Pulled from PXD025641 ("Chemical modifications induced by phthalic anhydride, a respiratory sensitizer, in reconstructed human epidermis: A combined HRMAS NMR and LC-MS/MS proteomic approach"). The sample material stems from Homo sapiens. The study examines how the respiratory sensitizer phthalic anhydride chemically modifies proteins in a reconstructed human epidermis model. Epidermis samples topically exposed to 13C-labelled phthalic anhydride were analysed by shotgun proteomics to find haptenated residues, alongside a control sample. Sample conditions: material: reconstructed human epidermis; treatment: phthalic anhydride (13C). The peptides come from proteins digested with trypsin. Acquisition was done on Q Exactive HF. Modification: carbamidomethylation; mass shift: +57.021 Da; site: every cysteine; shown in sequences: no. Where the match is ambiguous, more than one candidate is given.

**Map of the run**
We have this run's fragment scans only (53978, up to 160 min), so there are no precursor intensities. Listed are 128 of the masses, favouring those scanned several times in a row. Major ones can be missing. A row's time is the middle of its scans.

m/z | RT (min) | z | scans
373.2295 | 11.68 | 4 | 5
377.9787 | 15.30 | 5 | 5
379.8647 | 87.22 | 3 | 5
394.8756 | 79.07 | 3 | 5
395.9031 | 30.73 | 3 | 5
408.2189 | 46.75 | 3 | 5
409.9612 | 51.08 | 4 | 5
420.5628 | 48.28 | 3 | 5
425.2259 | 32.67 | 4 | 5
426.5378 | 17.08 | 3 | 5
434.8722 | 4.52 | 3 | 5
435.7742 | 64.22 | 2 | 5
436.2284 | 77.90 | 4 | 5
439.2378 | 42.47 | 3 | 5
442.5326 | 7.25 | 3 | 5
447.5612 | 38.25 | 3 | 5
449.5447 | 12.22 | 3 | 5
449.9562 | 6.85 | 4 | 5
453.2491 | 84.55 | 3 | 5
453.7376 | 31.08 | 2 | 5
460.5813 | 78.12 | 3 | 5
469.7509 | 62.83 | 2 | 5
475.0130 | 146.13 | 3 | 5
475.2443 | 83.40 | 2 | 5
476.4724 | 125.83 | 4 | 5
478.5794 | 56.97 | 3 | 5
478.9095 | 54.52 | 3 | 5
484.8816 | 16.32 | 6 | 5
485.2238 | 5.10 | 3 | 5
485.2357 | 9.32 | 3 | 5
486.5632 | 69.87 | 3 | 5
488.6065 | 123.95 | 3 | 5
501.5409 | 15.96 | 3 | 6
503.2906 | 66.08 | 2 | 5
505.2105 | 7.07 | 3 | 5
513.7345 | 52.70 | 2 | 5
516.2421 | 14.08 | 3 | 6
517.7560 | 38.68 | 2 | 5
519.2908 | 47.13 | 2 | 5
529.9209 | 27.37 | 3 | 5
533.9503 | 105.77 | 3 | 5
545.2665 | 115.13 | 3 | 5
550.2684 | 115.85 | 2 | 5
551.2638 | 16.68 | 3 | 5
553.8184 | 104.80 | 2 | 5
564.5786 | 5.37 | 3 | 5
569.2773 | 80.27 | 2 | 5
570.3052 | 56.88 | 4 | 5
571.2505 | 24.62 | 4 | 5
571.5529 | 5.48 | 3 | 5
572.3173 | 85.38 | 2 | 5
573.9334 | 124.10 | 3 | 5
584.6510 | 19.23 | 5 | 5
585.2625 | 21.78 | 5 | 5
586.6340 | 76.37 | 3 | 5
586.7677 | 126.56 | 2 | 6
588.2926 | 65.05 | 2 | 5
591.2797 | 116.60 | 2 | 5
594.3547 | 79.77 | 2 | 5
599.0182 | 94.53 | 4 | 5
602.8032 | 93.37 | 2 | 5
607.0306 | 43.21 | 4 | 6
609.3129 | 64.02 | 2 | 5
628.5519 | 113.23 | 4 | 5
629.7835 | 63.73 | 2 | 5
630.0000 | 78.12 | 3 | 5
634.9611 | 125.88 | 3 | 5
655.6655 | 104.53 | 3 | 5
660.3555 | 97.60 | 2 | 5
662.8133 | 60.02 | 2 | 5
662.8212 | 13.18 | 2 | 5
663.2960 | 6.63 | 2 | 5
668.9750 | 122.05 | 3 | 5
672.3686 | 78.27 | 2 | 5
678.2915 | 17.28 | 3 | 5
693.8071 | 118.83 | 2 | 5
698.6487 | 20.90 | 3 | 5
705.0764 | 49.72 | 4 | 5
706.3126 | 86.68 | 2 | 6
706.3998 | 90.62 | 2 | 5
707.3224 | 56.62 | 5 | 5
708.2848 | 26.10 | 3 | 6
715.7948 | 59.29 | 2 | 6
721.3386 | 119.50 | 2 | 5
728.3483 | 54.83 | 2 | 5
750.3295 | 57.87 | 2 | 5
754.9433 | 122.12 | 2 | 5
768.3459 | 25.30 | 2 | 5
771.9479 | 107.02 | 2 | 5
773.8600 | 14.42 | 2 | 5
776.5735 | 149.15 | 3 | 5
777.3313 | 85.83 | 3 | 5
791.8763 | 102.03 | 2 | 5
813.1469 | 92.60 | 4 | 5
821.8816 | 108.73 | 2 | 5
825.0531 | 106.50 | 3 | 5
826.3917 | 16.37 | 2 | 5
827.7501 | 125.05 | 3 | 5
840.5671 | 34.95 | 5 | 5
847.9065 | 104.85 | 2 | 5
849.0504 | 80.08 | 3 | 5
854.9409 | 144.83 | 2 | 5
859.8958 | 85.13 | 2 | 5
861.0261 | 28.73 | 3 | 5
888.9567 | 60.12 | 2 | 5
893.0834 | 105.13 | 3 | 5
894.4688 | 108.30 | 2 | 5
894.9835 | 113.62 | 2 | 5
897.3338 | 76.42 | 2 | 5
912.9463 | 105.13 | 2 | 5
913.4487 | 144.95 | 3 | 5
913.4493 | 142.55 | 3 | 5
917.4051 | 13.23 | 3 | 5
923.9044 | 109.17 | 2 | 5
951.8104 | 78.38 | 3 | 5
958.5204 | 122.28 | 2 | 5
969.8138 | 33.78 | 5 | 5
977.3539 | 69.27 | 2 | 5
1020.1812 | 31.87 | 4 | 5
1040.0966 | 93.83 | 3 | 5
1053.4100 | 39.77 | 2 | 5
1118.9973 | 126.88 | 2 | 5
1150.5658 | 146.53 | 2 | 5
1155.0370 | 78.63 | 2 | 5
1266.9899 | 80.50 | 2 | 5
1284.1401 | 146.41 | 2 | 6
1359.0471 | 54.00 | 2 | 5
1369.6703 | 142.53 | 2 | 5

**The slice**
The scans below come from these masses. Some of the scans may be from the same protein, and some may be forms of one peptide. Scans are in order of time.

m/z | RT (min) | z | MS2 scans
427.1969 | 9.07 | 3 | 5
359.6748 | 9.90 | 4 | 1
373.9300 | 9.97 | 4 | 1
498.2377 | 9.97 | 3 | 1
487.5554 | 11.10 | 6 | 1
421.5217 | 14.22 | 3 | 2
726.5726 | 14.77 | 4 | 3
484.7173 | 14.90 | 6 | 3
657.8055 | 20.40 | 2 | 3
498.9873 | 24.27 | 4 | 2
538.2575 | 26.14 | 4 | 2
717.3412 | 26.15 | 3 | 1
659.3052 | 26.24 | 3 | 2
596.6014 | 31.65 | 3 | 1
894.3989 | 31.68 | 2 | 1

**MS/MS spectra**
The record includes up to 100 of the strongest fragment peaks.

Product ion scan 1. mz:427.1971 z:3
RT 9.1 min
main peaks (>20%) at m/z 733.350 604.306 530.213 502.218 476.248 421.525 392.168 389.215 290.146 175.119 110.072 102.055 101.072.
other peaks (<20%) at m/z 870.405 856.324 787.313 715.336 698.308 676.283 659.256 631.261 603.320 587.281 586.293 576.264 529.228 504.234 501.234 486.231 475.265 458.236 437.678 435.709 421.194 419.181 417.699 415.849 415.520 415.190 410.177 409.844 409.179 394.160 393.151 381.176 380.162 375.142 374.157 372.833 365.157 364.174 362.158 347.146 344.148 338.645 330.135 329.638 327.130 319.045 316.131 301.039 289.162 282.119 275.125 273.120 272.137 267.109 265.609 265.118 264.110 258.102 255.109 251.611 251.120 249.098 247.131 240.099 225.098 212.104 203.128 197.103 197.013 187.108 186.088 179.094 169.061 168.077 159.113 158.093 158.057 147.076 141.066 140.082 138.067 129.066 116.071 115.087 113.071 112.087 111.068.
Call: QGSHHEQSVDR [almost certain]
From: Filaggrin (FLG, P20930)
Fragment assignments: a1 at 101.072, imm(E) at 102.055, imm(H) at 110.072, imm(R-NH3) at 112.087, a2 at 158.093, int SV-CO at 159.113, b2-H2O at 168.077, b2-NH3 at 169.061, y1 at 175.119, b2 at 186.088, int SV at 187.108, int SH-CO at 197.103, int SH at 225.098, int HH-CO at 247.131, int HE-H2O at 249.098, b3-H2O at 255.109, int GSH-H2O at 264.110, b5-H2O^2 at 265.118, b5-NH3^2 at 265.609, int HE at 267.109, y2-H2O at 272.137, b3 at 273.120, int HH at 275.125, int GSH at 282.119, y2 at 290.146, b6-H2O^2 at 329.638, b6^2 at 338.645, int SHH-H2O at 344.148, int SHH at 362.158, y3 at 389.215, b4-H2O at 392.168, b4-NH3 at 393.151, b7-NH3^2 at 394.160, b4 at 410.177, int GSHH at 419.181, precursor-H2O^3 at 421.194, precursor-NH3^3 at 421.525, y7^2 at 435.709, b8-NH3^2 at 437.678, y4-H2O at 458.236, y4 at 476.248, y8^2 at 504.234, b5-H2O at 529.228, b5-NH3 at 530.213, y10^2 at 576.264, y5-H2O at 586.293, y5-NH3 at 587.281, y5 at 604.306, b6-NH3 at 659.256, b6 at 676.283, y6-H2O at 715.336, y6 at 733.350, b7-NH3 at 787.313, y7 at 870.405

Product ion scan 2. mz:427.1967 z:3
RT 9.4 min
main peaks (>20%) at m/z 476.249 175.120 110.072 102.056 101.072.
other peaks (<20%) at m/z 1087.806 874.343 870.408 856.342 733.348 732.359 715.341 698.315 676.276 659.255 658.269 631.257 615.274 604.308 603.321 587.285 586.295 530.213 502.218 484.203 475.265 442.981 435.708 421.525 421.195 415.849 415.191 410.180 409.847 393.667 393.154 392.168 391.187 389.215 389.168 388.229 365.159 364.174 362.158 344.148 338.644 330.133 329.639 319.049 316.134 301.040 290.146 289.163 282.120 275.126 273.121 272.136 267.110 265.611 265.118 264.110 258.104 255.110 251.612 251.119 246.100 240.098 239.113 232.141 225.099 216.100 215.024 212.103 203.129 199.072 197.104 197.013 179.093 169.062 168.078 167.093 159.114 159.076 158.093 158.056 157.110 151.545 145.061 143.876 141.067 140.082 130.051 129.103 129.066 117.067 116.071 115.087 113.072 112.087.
The same precursor as scan 1 and at about the same time. Recurring here: that scan's y1, y2, y3, y4, y5, y6, y7 and y7^2.
Call: QGSHHEQSVDR [almost certain]
From: Filaggrin (FLG, P20930)
Fragment assignments: a1 at 101.072, imm(E) at 102.056, imm(H) at 110.072, imm(R-NH3) at 112.087, int GS-CO at 117.067, int GS at 145.061, y1-H2O at 157.110, a2 at 158.093, b2-H2O at 168.078, b2-NH3 at 169.062, y1 at 175.120, int SH-CO at 197.104, int QS at 216.100, int SH at 225.099, int HE-CO at 239.113, b3-H2O at 255.110, int GSH-H2O at 264.110, b5-H2O^2 at 265.118, b5-NH3^2 at 265.611, int HE at 267.110, y2-H2O at 272.136, b3 at 273.121, int HH at 275.126, int GSH at 282.120, y2 at 290.146, b6-H2O^2 at 329.639, b6-NH3^2 at 330.133, b6^2 at 338.644, int SHH-H2O at 344.148, int SHH at 362.158, y3 at 389.215, b4-H2O at 392.168, b4-NH3 at 393.154, b7-H2O^2 at 393.667, b4 at 410.180, precursor-H2O^3 at 421.195, precursor-NH3^3 at 421.525, y7^2 at 435.708, y4 at 476.249, b5-NH3 at 530.213, y5-H2O at 586.295, y5-NH3 at 587.285, y5 at 604.308, b6-H2O at 658.269, b6-NH3 at 659.255, b6 at 676.276, y6-H2O at 715.341, y6 at 733.348, y7 at 870.408, b8-NH3 at 874.343

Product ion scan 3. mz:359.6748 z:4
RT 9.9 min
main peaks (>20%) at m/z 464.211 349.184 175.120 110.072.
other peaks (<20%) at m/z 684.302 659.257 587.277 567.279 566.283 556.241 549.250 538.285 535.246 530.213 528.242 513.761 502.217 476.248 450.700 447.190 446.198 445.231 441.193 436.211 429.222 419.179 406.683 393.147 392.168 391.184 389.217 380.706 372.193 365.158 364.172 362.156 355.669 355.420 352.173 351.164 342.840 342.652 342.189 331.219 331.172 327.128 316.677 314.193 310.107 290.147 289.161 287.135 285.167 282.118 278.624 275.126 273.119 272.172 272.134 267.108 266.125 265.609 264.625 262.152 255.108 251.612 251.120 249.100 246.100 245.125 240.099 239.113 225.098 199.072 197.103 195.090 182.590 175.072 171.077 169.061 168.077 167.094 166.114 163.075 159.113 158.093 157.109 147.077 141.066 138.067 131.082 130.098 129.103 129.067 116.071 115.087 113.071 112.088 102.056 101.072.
Against scan 1, the neutral mass is about 156.10 Da heavier. Shared peaks include that scan's y1, y2, y3 and y4. Moved by the same mass: scan 1's b2 to 342.189 (b3 here), b3 to 429.222 (b4 here), b4 to 566.283 (b5 here).
Call: RQGSHHEQSVDR [almost certain]
From: Filaggrin (FLG, P20930)
Fragment assignments: imm(Q) at 101.072, imm(E) at 102.056, imm(H) at 110.072, imm(R-NH3) at 112.088, y1-H2O at 157.109, y1-NH3 at 158.093, y1 at 175.120, int SH-CO at 197.103, int SH at 225.098, int HE-CO at 239.113, int HE-H2O at 249.100, int HE at 267.108, y2-H2O at 272.134, y2-NH3 at 273.119, int HH at 275.126, b2 at 285.167, y2 at 290.147, a3 at 314.193, b3 at 342.189, b6^2 at 352.173, precursor-NH3^4 at 355.420, precursor-NH3^4 M+1 at 355.669, int SHH at 362.156, y3-NH3 at 372.193, y3 at 389.217, int GSHH at 419.179, b4 at 429.222, y4 at 476.248, a5 at 538.285, b5-NH3 at 549.250, b5 at 566.283, y5-NH3 at 587.277

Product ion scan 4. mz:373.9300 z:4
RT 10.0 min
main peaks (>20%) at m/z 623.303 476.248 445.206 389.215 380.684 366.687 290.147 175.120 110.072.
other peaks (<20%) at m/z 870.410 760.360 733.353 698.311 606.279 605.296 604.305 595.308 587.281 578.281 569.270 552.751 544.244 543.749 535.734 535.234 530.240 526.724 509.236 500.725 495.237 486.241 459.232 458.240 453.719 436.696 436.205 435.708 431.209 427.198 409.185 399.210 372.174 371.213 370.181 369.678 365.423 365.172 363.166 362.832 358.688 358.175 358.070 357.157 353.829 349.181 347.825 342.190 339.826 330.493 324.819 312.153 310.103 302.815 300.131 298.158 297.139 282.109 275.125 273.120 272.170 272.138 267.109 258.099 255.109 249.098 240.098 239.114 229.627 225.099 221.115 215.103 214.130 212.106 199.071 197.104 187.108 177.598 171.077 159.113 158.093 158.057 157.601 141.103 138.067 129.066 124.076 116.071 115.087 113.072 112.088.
Against scan 3, this peptide measures about 57.02 Da heavier. The peaks in common include that scan's y1, y2, y3 and y4. Moved by the same mass, divided by the ion's charge: scan 3's b2 to 342.190 (b3 here), b3 to 399.210 (b4 here), b4 to 486.241 (b5 here), b5 to 623.303 (b6 here), b6^2 to 380.684 (b7^2 here).
Call: GRQGSHHEQSVDR [almost certain]
From: Filaggrin (FLG, P20930)
Fragment assignments: imm(H) at 110.072, imm(R-NH3) at 112.088, y1-NH3 at 158.093, int SV-CO at 159.113, y1 at 175.120, int SV at 187.108, b2-NH3 at 197.104, b2 at 214.130, int VD at 215.103, int SH at 225.099, int HE-CO at 239.114, int HE-H2O at 249.098, int HE at 267.109, y2-H2O at 272.138, y2-NH3 at 273.120, int HH at 275.125, y2 at 290.147, b8^3 at 297.139, b6^2 at 312.153, b9^3 at 339.826, b3 at 342.190, y6-H2O^2 at 358.175, precursor-NH3^4 at 369.678, a4 at 371.213, b7-NH3^2 at 372.174, b7^2 at 380.684, y3 at 389.215, b4 at 399.210, y11^3 at 427.198, y7^2 at 435.708, b8-H2O^2 at 436.205, b8-NH3^2 at 436.696, b8^2 at 445.206, y4-H2O at 458.240, y4 at 476.248, b5 at 486.241, y8-H2O^2 at 495.237, b9-NH3^2 at 500.725, b9^2 at 509.236, b10-H2O^2 at 543.749, b10^2 at 552.751, y5-NH3 at 587.281, a6 at 595.308, y5 at 604.305, b6-H2O at 605.296, b6-NH3 at 606.279, b6 at 623.303, y6 at 733.353, b7 at 760.360, y7 at 870.410

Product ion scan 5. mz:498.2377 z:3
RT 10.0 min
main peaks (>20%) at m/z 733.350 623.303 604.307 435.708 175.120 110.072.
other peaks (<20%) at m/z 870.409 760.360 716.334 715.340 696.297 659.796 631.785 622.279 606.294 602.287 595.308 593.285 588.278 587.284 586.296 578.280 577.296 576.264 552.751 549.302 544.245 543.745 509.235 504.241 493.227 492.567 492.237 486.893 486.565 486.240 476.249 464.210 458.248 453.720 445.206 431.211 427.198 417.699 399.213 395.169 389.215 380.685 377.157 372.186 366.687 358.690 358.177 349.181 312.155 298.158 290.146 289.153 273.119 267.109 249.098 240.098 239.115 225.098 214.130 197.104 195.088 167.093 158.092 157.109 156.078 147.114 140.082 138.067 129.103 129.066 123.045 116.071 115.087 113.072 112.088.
Same neutral mass as scan 4, at another charge and at about the same time. Shared peaks include that scan's y1, y2, y3, y4, y5, y6, y7 and y7^2.
Call: GRQGSHHEQSVDR [almost certain]
From: Filaggrin (FLG, P20930)
Fragment assignments: imm(H) at 110.072, imm(R-NH3) at 112.088, y1-H2O at 157.109, y1-NH3 at 158.092, y1 at 175.120, b2-NH3 at 197.104, b2 at 214.130, int SH at 225.098, int HE-CO at 239.115, int HE-H2O at 249.098, int HE at 267.109, y2-NH3 at 273.119, y2 at 290.146, b6^2 at 312.155, y6-H2O^2 at 358.177, y3-NH3 at 372.186, int HEQ-H2O at 377.157, b7^2 at 380.685, y3 at 389.215, int HEQ at 395.169, b4 at 399.213, y7-NH3^2 at 427.198, y7^2 at 435.708, b8^2 at 445.206, a5 at 458.248, y4 at 476.249, b5 at 486.240, precursor-H2O^3 at 492.237, precursor-NH3^3 at 492.567, y8^2 at 504.241, b9^2 at 509.235, b10-H2O^2 at 543.745, b10^2 at 552.751, y10^2 at 576.264, y5-H2O at 586.296, y5-NH3 at 587.284, b11-H2O^2 at 593.285, a6 at 595.308, b11^2 at 602.287, y5 at 604.307, b6 at 623.303, y11-NH3^2 at 631.785, b12^2 at 659.796, y6-H2O at 715.340, y6 at 733.350, b7 at 760.360, y7 at 870.409

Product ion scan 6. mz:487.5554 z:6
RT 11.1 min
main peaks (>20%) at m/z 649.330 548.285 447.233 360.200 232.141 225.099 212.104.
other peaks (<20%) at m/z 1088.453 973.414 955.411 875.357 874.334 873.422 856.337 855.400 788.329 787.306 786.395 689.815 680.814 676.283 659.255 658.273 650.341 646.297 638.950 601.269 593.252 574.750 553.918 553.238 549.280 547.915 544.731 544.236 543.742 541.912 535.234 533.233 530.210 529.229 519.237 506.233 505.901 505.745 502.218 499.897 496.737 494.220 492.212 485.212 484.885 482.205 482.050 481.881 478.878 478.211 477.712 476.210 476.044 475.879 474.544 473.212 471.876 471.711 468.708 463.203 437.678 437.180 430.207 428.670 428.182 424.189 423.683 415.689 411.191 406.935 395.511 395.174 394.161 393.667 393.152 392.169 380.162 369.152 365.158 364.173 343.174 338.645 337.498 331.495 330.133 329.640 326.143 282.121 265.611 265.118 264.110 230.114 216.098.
Call: QGSHHEQSVDRSGHSGSHHSHTTSQGR [almost certain]
From: Filaggrin (FLG, P20930)
Fragment assignments: int QS at 216.098, int SH at 225.099, y2 at 232.141, int GSH-H2O at 264.110, b5-H2O^2 at 265.118, b5-NH3^2 at 265.611, int GSH at 282.121, b6-H2O^2 at 329.640, b6-NH3^2 at 330.133, y9^3 at 337.498, b6^2 at 338.645, y3-NH3 at 343.174, y3 at 360.200, int SGHS at 369.152, b4-H2O at 392.169, b4-NH3 at 393.152, b7-H2O^2 at 393.667, b7-NH3^2 at 394.161, y4-NH3 at 430.207, b8-H2O^2 at 437.180, b8-NH3^2 at 437.678, y4 at 447.233, int HSHT at 463.203, int HEQS at 482.205, y9-H2O^2 at 496.737, y9^2 at 505.745, y14^3 at 505.901, y14^3 M+1 at 506.233, b5-H2O at 529.229, b5-NH3 at 530.210, b10-H2O^2 at 544.236, b10-NH3^2 at 544.731, y5 at 548.285, b10^2 at 553.238, y16^3 at 553.918, y12^2 at 646.297, y6 at 649.330, b6-H2O at 658.273, b6-NH3 at 659.255, b6 at 676.283, y13-H2O^2 at 680.814, y13^2 at 689.815, y7 at 786.395, y8 at 873.422, b9-NH3 at 973.414, b10-NH3 at 1088.453

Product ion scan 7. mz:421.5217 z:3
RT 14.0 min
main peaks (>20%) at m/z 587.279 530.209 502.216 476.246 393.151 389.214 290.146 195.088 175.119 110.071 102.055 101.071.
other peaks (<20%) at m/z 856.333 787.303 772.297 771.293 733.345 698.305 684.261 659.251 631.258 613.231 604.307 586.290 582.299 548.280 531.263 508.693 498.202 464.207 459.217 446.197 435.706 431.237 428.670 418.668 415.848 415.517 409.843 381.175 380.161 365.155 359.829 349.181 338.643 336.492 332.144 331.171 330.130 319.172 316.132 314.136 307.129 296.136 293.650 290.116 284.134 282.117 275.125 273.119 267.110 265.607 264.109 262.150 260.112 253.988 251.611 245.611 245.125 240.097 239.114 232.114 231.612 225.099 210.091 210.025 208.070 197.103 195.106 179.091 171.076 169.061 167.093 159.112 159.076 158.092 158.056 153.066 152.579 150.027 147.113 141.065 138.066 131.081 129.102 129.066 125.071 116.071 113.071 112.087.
Relative to scan 2, this peptide measures about 17.02 Da lighter. Recurring here: that scan's y1, y2, y3, y4, y5, y6 and y7^2. Shifted by that mass, divided by the ion's charge: scan 2's b4 to 393.151, b6 to 659.251, b6^2 to 330.130.
Call: [Gln->pyro-Glu]-QGSHHEQSVDR [almost certain]
From: Filaggrin (FLG, P20930)
Fragment assignments: imm(Q) at 101.071, imm(E) at 102.055, imm(H) at 110.071, imm(R-NH3) at 112.087, a2 at 141.065, y1-NH3 at 158.092, b2 at 169.061, y1 at 175.119, int SH-CO at 197.103, int SH at 225.099, int HE-CO at 239.114, int GSH-H2O at 264.109, b5^2 at 265.607, int HE at 267.110, y2-NH3 at 273.119, int HH at 275.125, int GSH at 282.117, y2 at 290.146, y5-H2O^2 at 293.650, b6^2 at 330.130, y8^3 at 336.492, a4 at 365.155, y3 at 389.214, b4 at 393.151, precursor-H2O^3 at 415.517, precursor-NH3^3 at 415.848, b8-H2O^2 at 428.670, y7^2 at 435.706, y4-NH3 at 459.217, y4 at 476.246, a5 at 502.216, b5 at 530.209, y5-H2O at 586.290, y5-NH3 at 587.279, y5 at 604.307, a6 at 631.258, b6 at 659.251, y6 at 733.345, b7 at 787.303, b8-H2O at 856.333

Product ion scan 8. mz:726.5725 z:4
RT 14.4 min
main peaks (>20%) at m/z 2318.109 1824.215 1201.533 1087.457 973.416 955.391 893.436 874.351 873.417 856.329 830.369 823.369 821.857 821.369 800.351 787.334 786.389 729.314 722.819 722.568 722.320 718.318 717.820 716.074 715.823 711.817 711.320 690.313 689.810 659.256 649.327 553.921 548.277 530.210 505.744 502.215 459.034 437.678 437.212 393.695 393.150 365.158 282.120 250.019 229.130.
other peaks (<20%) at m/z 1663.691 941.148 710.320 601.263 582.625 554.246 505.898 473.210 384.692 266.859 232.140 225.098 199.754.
Against scan 6, the neutral mass is about 17.03 Da lighter. The peaks in common include scan 6's y5, y6, y7, y8, y9^2, y13^2, y14^3 and y16^3. Moved by the same mass: scan 6's b6 to 659.256.
Call: [Gln->pyro-Glu]-QGSHHEQSVDRSGHSGSHHSHTTSQGR [almost certain]
From: Filaggrin (FLG, P20930)
Fragment assignments: int SH at 225.098, y2 at 232.140, int GSH at 282.120, a4 at 365.158, y7-H2O^2 at 384.692, b4 at 393.150, y7^2 at 393.695, y8^2 at 437.212, b8^2 at 437.678, a5 at 502.215, y9^2 at 505.744, y14^3 at 505.898, b5 at 530.210, y5 at 548.277, y16^3 at 553.921, y6 at 649.327, b6 at 659.256, y13^2 at 689.810, y13^2 M+1 at 690.313, precursor-NH3^4 at 722.320, precursor-NH3^4 M+1 at 722.568, precursor-NH3^4 M+2 at 722.819, y7 at 786.389, y16-H2O^2 at 821.369, y16-NH3^2 at 821.857, y16^2 at 830.369, b8-H2O at 856.329, y8 at 873.417, b8 at 874.351, b9-H2O at 955.391, b9 at 973.416

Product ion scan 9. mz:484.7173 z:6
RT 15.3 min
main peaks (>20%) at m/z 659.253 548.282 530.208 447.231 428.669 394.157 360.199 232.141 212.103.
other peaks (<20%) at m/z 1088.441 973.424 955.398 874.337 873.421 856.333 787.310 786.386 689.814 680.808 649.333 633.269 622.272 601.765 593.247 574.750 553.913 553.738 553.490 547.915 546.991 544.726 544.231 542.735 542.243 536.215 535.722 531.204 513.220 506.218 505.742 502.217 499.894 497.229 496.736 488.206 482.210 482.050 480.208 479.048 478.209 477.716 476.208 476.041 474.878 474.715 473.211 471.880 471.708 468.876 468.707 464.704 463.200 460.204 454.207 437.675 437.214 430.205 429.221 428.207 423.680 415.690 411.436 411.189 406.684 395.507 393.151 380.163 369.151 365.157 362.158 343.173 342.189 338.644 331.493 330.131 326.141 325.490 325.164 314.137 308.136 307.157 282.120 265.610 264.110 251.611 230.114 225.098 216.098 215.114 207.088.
Same neutral mass as scan 8, at another charge. The peaks in common include that scan's y5, y6, y7, y8, y8^2, y9^2, y13^2 and y16^3.
Call: [Gln->pyro-Glu]-QGSHHEQSVDRSGHSGSHHSHTTSQGR [almost certain]
From: Filaggrin (FLG, P20930)
Fragment assignments: int SH-H2O at 207.088, y2-NH3 at 215.114, int QS at 216.098, int SH at 225.098, y2 at 232.141, int GSH-H2O at 264.110, b5^2 at 265.610, int GSH at 282.120, y6^2 at 325.164, b6^2 at 330.131, y3-H2O at 342.189, y3-NH3 at 343.173, y3 at 360.199, int SHH at 362.158, a4 at 365.157, int SGHS at 369.151, b4 at 393.151, b7^2 at 394.157, y8-H2O^2 at 428.207, b8-H2O^2 at 428.669, y4-H2O at 429.221, y4-NH3 at 430.205, y8^2 at 437.214, b8^2 at 437.675, y4 at 447.231, y13^3 at 460.204, b9-H2O^2 at 478.209, y9-H2O^2 at 496.736, y9-NH3^2 at 497.229, a5 at 502.217, y9^2 at 505.742, b5 at 530.208, b10-H2O^2 at 535.722, b10-NH3^2 at 536.215, b10^2 at 544.726, y5 at 548.282, y16^3 at 553.913, y6 at 649.333, b6 at 659.253, y13-H2O^2 at 680.808, y13^2 at 689.814, y7 at 786.386, b7 at 787.310, b8-H2O at 856.333, y8 at 873.421, b8 at 874.337, b9-H2O at 955.398, b9 at 973.424, b10 at 1088.441

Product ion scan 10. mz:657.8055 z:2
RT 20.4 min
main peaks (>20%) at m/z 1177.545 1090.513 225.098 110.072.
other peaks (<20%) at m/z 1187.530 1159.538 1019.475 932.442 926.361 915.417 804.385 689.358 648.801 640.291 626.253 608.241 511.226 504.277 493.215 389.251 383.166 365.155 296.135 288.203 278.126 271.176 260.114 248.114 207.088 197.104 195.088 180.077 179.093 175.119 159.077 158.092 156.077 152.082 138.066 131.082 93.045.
Call: HSASQDGQDTIR [almost certain]
From: Filaggrin (FLG, P20930)
Fragment assignments: imm(H) at 110.072, int SA-CO at 131.082, y1-NH3 at 158.092, int SA at 159.077, y1 at 175.119, a2 at 197.104, b2-H2O at 207.088, b2 at 225.098, y2-NH3 at 271.176, b3-H2O at 278.126, y2 at 288.203, b3 at 296.135, b4-H2O at 365.155, b4 at 383.166, y3 at 389.251, b5-H2O at 493.215, y4 at 504.277, b5 at 511.226, b6-H2O at 608.241, b6 at 626.253, precursor-H2O^2 at 648.801, y6 at 689.358, y7 at 804.385, y8-NH3 at 915.417, b9 at 926.361, y8 at 932.442, y9 at 1019.475, y10 at 1090.513, y11-H2O at 1159.538, y11 at 1177.545

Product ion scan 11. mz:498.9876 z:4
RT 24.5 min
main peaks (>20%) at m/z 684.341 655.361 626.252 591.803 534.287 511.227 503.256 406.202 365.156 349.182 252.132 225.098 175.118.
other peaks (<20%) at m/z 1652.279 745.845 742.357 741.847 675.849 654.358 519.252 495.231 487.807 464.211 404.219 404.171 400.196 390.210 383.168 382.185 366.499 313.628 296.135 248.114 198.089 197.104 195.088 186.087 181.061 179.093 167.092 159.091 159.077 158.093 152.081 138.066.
Relative to scan 10, this peptide measures about 678.32 Da heavier. Recurring here: scan 10's b2, b3, b4, b5, b6 and y1.
Call: HSASQDGQDTIRGHPGSSR [almost certain]
From: Filaggrin (FLG, P20930)
Fragment assignments: y1-NH3 at 158.093, int SA at 159.077, int GH-CO at 167.092, y1 at 175.118, int GQ at 186.087, int GH at 195.088, a2 at 197.104, b2 at 225.098, y5^2 at 252.132, b3 at 296.135, b6^2 at 313.628, y3 at 349.182, b4-H2O at 365.156, b4 at 383.168, y4 at 406.202, y5 at 503.256, b5 at 511.227, y10^2 at 534.287, y11^2 at 591.803, b6 at 626.252, y13^2 at 684.341, b14^2 at 745.845

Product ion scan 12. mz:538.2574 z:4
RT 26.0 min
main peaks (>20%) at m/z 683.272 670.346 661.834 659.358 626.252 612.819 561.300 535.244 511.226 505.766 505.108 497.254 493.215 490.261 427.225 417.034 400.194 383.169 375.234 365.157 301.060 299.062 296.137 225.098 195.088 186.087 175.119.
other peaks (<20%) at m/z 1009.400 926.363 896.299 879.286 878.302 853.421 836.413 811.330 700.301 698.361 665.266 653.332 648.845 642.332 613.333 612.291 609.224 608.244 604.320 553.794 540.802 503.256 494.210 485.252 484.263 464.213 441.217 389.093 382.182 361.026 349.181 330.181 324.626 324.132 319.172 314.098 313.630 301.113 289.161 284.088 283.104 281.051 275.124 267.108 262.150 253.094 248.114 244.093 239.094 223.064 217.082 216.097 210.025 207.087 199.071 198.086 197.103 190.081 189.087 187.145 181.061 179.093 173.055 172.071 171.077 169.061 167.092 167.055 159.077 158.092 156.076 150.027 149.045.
Call: HSASQDGQDTIRGHPGSSRR as its M+1 isotope [more likely than not]; else HSASQDGQ[Deamidated]DTIRGHPGSSRR [less likely]
From: Filaggrin (FLG, P20930)
Fragment assignments, taking the likeliest candidate: y1-NH3 at 158.092, y1 at 175.119, a2 at 197.103, b2-H2O at 207.087, b2 at 225.098, b3 at 296.137, int QDG at 301.113, b6^2 at 313.630, y6^2 at 330.181, b4-H2O at 365.157, b4 at 383.169, y8^2 at 427.225, b5-H2O at 493.215, b5 at 511.226, b6-H2O at 608.244, b6-NH3 at 609.224, b6 at 626.252, y6-NH3 at 642.332, y6 at 659.358, b7-H2O at 665.266, b7 at 683.272, b8 at 811.330, y8-NH3 at 836.413, b9 at 926.363, b10-H2O at 1009.400

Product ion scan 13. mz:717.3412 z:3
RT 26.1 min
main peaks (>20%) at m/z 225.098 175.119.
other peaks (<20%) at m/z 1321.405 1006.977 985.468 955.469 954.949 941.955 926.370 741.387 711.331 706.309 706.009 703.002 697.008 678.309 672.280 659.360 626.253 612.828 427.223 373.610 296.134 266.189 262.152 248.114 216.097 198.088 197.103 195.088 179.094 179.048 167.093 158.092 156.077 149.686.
Relative to scan 11, the neutral mass is about 157.08 Da heavier. Shared peaks include that scan's b2, b3, b6 and y1.
Call: HSASQDGQ[Deamidated]DTIRGHPGSSRR [more likely than not]; else HSASQDGQDTIRGHPGSSRR as its M+1 isotope [less likely]
From: Filaggrin (FLG, P20930), if the peptide is right
Fragment assignments, taking the likeliest candidate: y1-NH3 at 158.092, int GH-CO at 167.093, y1 at 175.119, int GH at 195.088, a2 at 197.103, int SQ-H2O at 198.088, int SQ at 216.097, b2 at 225.098, b3 at 296.134, y8^2 at 427.223, b6 at 626.253, y6 at 659.360, precursor-H2O^3 at 711.331, y18-NH3^2 at 954.949, y19^2 at 1006.977

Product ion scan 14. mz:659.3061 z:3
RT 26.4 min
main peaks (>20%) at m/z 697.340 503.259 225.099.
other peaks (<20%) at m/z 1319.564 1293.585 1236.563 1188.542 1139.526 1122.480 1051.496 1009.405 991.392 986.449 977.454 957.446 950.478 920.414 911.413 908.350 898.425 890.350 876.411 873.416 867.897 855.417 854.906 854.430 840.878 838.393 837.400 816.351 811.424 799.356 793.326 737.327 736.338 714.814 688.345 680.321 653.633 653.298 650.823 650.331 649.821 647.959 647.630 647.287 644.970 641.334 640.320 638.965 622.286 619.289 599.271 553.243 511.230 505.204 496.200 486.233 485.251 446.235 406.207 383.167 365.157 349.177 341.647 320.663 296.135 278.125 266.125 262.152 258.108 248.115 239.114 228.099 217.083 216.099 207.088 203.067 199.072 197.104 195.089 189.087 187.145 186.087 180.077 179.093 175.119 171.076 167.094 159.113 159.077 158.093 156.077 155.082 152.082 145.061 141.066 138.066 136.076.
Call: no reliable match

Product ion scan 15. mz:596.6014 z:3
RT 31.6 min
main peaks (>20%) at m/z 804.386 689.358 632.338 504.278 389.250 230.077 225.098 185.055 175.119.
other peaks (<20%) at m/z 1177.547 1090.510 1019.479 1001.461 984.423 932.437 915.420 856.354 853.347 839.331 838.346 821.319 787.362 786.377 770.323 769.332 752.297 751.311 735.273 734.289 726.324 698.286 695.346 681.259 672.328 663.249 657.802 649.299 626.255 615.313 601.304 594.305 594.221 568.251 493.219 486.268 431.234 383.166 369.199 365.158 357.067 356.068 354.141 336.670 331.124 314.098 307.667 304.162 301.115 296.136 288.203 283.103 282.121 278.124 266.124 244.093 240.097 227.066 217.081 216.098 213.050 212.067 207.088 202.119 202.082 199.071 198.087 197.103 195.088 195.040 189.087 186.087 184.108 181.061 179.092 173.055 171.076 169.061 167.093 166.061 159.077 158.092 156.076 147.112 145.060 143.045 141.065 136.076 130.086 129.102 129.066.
Compared with scan 10, this peptide measures about 473.19 Da heavier. Recurring here: that scan's y3, y4, y6, y7, y8, y9, y10 and y11. Shifted by that mass: that scan's b2 to 698.286 (b6 here), b3 to 769.332 (b7 here), b4 to 856.354 (b8 here), b5 to 984.423 (b9 here).
Call: DNSR[Deamidated]HSASQDGQDTIR [highly likely]
From: Filaggrin (FLG, P20930)
Fragment assignments: int SA-H2O at 141.065, int DG-CO at 145.060, y1-NH3 at 158.092, int SA at 159.077, int DG at 173.055, y1 at 175.119, int GQ at 186.087, int DT-CO at 189.087, int HS-CO at 197.103, int SQ-H2O at 198.087, int DT-H2O at 199.071, a2 at 202.082, int HS-H2O at 207.088, b2-H2O at 212.067, b2-NH3 at 213.050, int SQ at 216.098, int DT at 217.081, int HS at 225.098, b2 at 230.077, int QD at 244.093, int HSA-H2O at 278.124, y2 at 288.203, int HSA at 296.136, int QDG at 301.115, y5-H2O^2 at 307.667, int SQD at 331.124, y6-NH3^2 at 336.670, int HSAS at 383.166, y3 at 389.250, y4-H2O at 486.268, y4 at 504.278, b5-NH3 at 594.221, y5-NH3 at 615.313, y5 at 632.338, y12-NH3^2 at 649.299, y12^2 at 657.802, y6-NH3 at 672.328, b6-NH3 at 681.259, y6 at 689.358, b6 at 698.286, b7-H2O at 751.311, b7-NH3 at 752.297, b7 at 769.332, y7-H2O at 786.377, y7-NH3 at 787.362, y7 at 804.386, b8-H2O at 838.346, b8-NH3 at 839.331, b8 at 856.354, y8-NH3 at 915.420, y8 at 932.437, b9 at 984.423, y9-H2O at 1001.461, y9 at 1019.479, y10 at 1090.510, y11 at 1177.547

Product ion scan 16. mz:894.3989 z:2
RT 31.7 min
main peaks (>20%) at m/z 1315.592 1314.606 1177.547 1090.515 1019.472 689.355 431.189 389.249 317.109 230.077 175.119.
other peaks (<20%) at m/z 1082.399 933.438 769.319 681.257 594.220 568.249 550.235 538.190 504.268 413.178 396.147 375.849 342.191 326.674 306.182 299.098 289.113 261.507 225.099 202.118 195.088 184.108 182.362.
The same neutral mass as scan 15, in a different charge state and at about the same time. A modification may sit on another residue here, which would move the fragments between the two sites. The peaks in common include that scan's b7, y1, y3, y6, y9, y10 and y11.
Call: DN[Deamidated]SRHSASQDGQDTIR [highly likely]
From: Filaggrin (FLG, P20930)
Fragment assignments: y1 at 175.119, int HS at 225.099, y3 at 389.249, b5-NH3 at 594.220, b6-NH3 at 681.257, y6 at 689.355, b7 at 769.319, y9 at 1019.472, b10-NH3 at 1082.399, y10 at 1090.515, y11 at 1177.547, y12 at 1314.606

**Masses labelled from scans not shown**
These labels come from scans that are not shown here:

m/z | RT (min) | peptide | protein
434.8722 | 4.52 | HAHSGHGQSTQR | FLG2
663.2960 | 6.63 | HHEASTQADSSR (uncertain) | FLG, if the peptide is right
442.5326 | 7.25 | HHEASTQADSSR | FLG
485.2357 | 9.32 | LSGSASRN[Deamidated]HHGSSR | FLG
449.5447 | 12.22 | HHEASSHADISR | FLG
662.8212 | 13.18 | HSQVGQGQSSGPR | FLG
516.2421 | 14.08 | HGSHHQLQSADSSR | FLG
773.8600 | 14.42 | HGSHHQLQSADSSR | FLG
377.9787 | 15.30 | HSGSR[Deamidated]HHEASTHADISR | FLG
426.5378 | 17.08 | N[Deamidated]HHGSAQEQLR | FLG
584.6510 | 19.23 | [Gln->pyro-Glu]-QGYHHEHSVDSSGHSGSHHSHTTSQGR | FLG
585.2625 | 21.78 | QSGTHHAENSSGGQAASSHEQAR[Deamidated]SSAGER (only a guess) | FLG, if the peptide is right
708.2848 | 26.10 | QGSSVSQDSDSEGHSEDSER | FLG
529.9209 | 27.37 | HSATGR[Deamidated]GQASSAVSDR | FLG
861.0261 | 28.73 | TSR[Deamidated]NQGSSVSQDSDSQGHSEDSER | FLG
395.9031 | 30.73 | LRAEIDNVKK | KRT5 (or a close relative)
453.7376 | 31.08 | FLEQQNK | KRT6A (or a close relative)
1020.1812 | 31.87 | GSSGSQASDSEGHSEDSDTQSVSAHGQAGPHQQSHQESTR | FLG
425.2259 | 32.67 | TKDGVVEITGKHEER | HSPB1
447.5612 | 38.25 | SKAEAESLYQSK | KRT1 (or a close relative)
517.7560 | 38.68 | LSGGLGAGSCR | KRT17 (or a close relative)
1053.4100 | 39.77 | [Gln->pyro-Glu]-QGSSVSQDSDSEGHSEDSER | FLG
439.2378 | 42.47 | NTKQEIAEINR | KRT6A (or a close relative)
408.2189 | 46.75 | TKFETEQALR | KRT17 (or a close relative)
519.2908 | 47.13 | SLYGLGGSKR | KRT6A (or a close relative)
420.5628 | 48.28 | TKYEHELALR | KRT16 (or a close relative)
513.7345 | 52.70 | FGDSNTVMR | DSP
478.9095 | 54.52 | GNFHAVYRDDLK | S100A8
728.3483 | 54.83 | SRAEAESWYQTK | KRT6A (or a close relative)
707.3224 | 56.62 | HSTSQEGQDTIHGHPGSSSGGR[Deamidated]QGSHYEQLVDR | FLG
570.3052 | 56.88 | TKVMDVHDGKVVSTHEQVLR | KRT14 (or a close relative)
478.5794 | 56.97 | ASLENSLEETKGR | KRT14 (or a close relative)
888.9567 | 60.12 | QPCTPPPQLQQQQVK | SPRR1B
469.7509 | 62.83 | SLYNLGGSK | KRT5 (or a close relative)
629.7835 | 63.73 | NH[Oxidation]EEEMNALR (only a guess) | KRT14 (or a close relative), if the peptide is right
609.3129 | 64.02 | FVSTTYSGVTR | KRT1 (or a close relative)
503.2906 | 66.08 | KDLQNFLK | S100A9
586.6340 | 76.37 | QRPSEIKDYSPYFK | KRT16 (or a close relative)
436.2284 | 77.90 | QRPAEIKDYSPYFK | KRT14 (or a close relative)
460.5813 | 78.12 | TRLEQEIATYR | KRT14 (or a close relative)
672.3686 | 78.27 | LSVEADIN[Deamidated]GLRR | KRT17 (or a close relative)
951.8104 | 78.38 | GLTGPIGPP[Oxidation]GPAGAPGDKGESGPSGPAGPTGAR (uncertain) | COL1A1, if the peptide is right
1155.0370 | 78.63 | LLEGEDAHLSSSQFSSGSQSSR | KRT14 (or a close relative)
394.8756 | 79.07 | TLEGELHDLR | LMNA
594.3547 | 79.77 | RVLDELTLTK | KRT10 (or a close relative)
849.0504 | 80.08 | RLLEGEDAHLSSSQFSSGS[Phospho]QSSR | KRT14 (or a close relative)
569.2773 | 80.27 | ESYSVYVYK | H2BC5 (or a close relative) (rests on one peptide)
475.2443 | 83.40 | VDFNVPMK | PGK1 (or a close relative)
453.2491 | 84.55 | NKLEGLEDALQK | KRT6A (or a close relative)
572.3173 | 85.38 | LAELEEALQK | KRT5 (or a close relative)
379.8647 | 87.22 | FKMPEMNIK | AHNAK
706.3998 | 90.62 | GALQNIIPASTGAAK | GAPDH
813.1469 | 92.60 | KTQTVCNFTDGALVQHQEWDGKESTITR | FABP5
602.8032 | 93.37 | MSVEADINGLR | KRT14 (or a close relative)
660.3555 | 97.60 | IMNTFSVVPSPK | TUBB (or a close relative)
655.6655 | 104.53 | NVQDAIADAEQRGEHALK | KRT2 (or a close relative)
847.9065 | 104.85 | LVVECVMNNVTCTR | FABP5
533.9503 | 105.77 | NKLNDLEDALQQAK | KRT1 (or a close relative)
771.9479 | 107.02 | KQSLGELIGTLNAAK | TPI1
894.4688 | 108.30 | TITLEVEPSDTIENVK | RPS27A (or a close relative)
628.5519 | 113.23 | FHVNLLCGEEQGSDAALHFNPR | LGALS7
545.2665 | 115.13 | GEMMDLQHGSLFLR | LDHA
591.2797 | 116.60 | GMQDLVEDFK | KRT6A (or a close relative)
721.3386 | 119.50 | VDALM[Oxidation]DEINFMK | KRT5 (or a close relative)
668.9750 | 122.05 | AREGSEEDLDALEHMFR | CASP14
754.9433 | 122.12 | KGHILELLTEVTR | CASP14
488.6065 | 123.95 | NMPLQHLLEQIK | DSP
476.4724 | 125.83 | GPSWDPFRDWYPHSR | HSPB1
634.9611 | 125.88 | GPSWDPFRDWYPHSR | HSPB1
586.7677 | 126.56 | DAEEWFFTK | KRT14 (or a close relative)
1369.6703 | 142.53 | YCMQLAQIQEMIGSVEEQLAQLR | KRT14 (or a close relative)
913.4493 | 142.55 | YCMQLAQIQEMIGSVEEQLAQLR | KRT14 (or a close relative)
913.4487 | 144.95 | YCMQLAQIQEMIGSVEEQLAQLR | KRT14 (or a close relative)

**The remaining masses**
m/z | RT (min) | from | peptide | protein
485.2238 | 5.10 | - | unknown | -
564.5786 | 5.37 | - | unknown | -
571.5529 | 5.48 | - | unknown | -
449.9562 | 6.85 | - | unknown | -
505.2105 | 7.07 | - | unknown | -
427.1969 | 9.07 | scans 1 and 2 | QGSHHEQSVDR | FLG
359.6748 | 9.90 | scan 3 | RQGSHHEQSVDR | FLG
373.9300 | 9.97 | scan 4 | GRQGSHHEQSVDR | FLG
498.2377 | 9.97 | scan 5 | GRQGSHHEQSVDR | FLG
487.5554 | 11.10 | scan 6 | QGSHHEQSVDRSGHSGSHHSHTTSQGR | FLG
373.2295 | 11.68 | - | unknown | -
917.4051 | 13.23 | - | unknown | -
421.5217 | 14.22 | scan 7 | [Gln->pyro-Glu]-QGSHHEQSVDR | FLG
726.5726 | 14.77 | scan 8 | [Gln->pyro-Glu]-QGSHHEQSVDRSGHSGSHHSHTTSQGR | FLG
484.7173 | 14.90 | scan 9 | [Gln->pyro-Glu]-QGSHHEQSVDRSGHSGSHHSHTTSQGR | FLG
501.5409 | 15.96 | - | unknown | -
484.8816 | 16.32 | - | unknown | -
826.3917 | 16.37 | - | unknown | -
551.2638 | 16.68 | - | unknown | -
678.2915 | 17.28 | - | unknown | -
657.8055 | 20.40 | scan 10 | HSASQDGQDTIR | FLG
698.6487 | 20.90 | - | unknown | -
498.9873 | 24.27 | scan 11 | HSASQDGQDTIRGHPGSSR | FLG
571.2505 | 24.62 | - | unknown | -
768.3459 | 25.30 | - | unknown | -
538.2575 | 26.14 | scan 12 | HSASQDGQDTIRGHPGSSRR as its M+1 isotope (uncertain) | FLG
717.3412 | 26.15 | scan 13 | HSASQDGQ[Deamidated]DTIRGHPGSSRR (uncertain) | FLG, if the peptide is right
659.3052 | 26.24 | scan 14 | unknown | -
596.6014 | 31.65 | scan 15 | DNSR[Deamidated]HSASQDGQDTIR | FLG
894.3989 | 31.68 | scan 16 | DN[Deamidated]SRHSASQDGQDTIR | FLG
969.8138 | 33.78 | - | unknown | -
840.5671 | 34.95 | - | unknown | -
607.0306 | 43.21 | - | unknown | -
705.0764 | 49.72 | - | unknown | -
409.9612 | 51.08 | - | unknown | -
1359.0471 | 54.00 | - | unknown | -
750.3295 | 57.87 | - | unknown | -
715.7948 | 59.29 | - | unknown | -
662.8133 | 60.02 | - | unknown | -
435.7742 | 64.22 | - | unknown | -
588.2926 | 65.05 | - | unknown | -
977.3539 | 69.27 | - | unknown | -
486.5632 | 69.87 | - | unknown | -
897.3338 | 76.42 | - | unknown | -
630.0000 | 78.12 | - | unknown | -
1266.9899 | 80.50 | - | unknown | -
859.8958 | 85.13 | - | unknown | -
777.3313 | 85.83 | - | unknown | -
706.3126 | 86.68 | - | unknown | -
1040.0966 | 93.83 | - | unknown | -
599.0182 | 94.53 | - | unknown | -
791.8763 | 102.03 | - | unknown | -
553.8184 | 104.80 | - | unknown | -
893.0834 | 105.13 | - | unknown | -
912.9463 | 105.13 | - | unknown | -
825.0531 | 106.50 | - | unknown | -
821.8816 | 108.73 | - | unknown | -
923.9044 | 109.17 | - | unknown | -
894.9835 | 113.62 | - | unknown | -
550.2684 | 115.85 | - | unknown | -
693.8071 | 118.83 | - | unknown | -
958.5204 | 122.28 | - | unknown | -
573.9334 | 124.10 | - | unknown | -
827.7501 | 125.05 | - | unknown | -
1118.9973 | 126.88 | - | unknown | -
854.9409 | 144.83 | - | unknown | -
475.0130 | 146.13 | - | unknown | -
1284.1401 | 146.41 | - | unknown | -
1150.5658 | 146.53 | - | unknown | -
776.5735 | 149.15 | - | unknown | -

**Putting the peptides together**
- Scans 1, 2, 3, 4, 5, 6, 7, 8, 9, 10, 11, 12, 15 and 16: 8 peptides of Filaggrin (FLG, P20930). These scans cover residues 827-879 of its 4061 residues. Scan 13 may belong here too.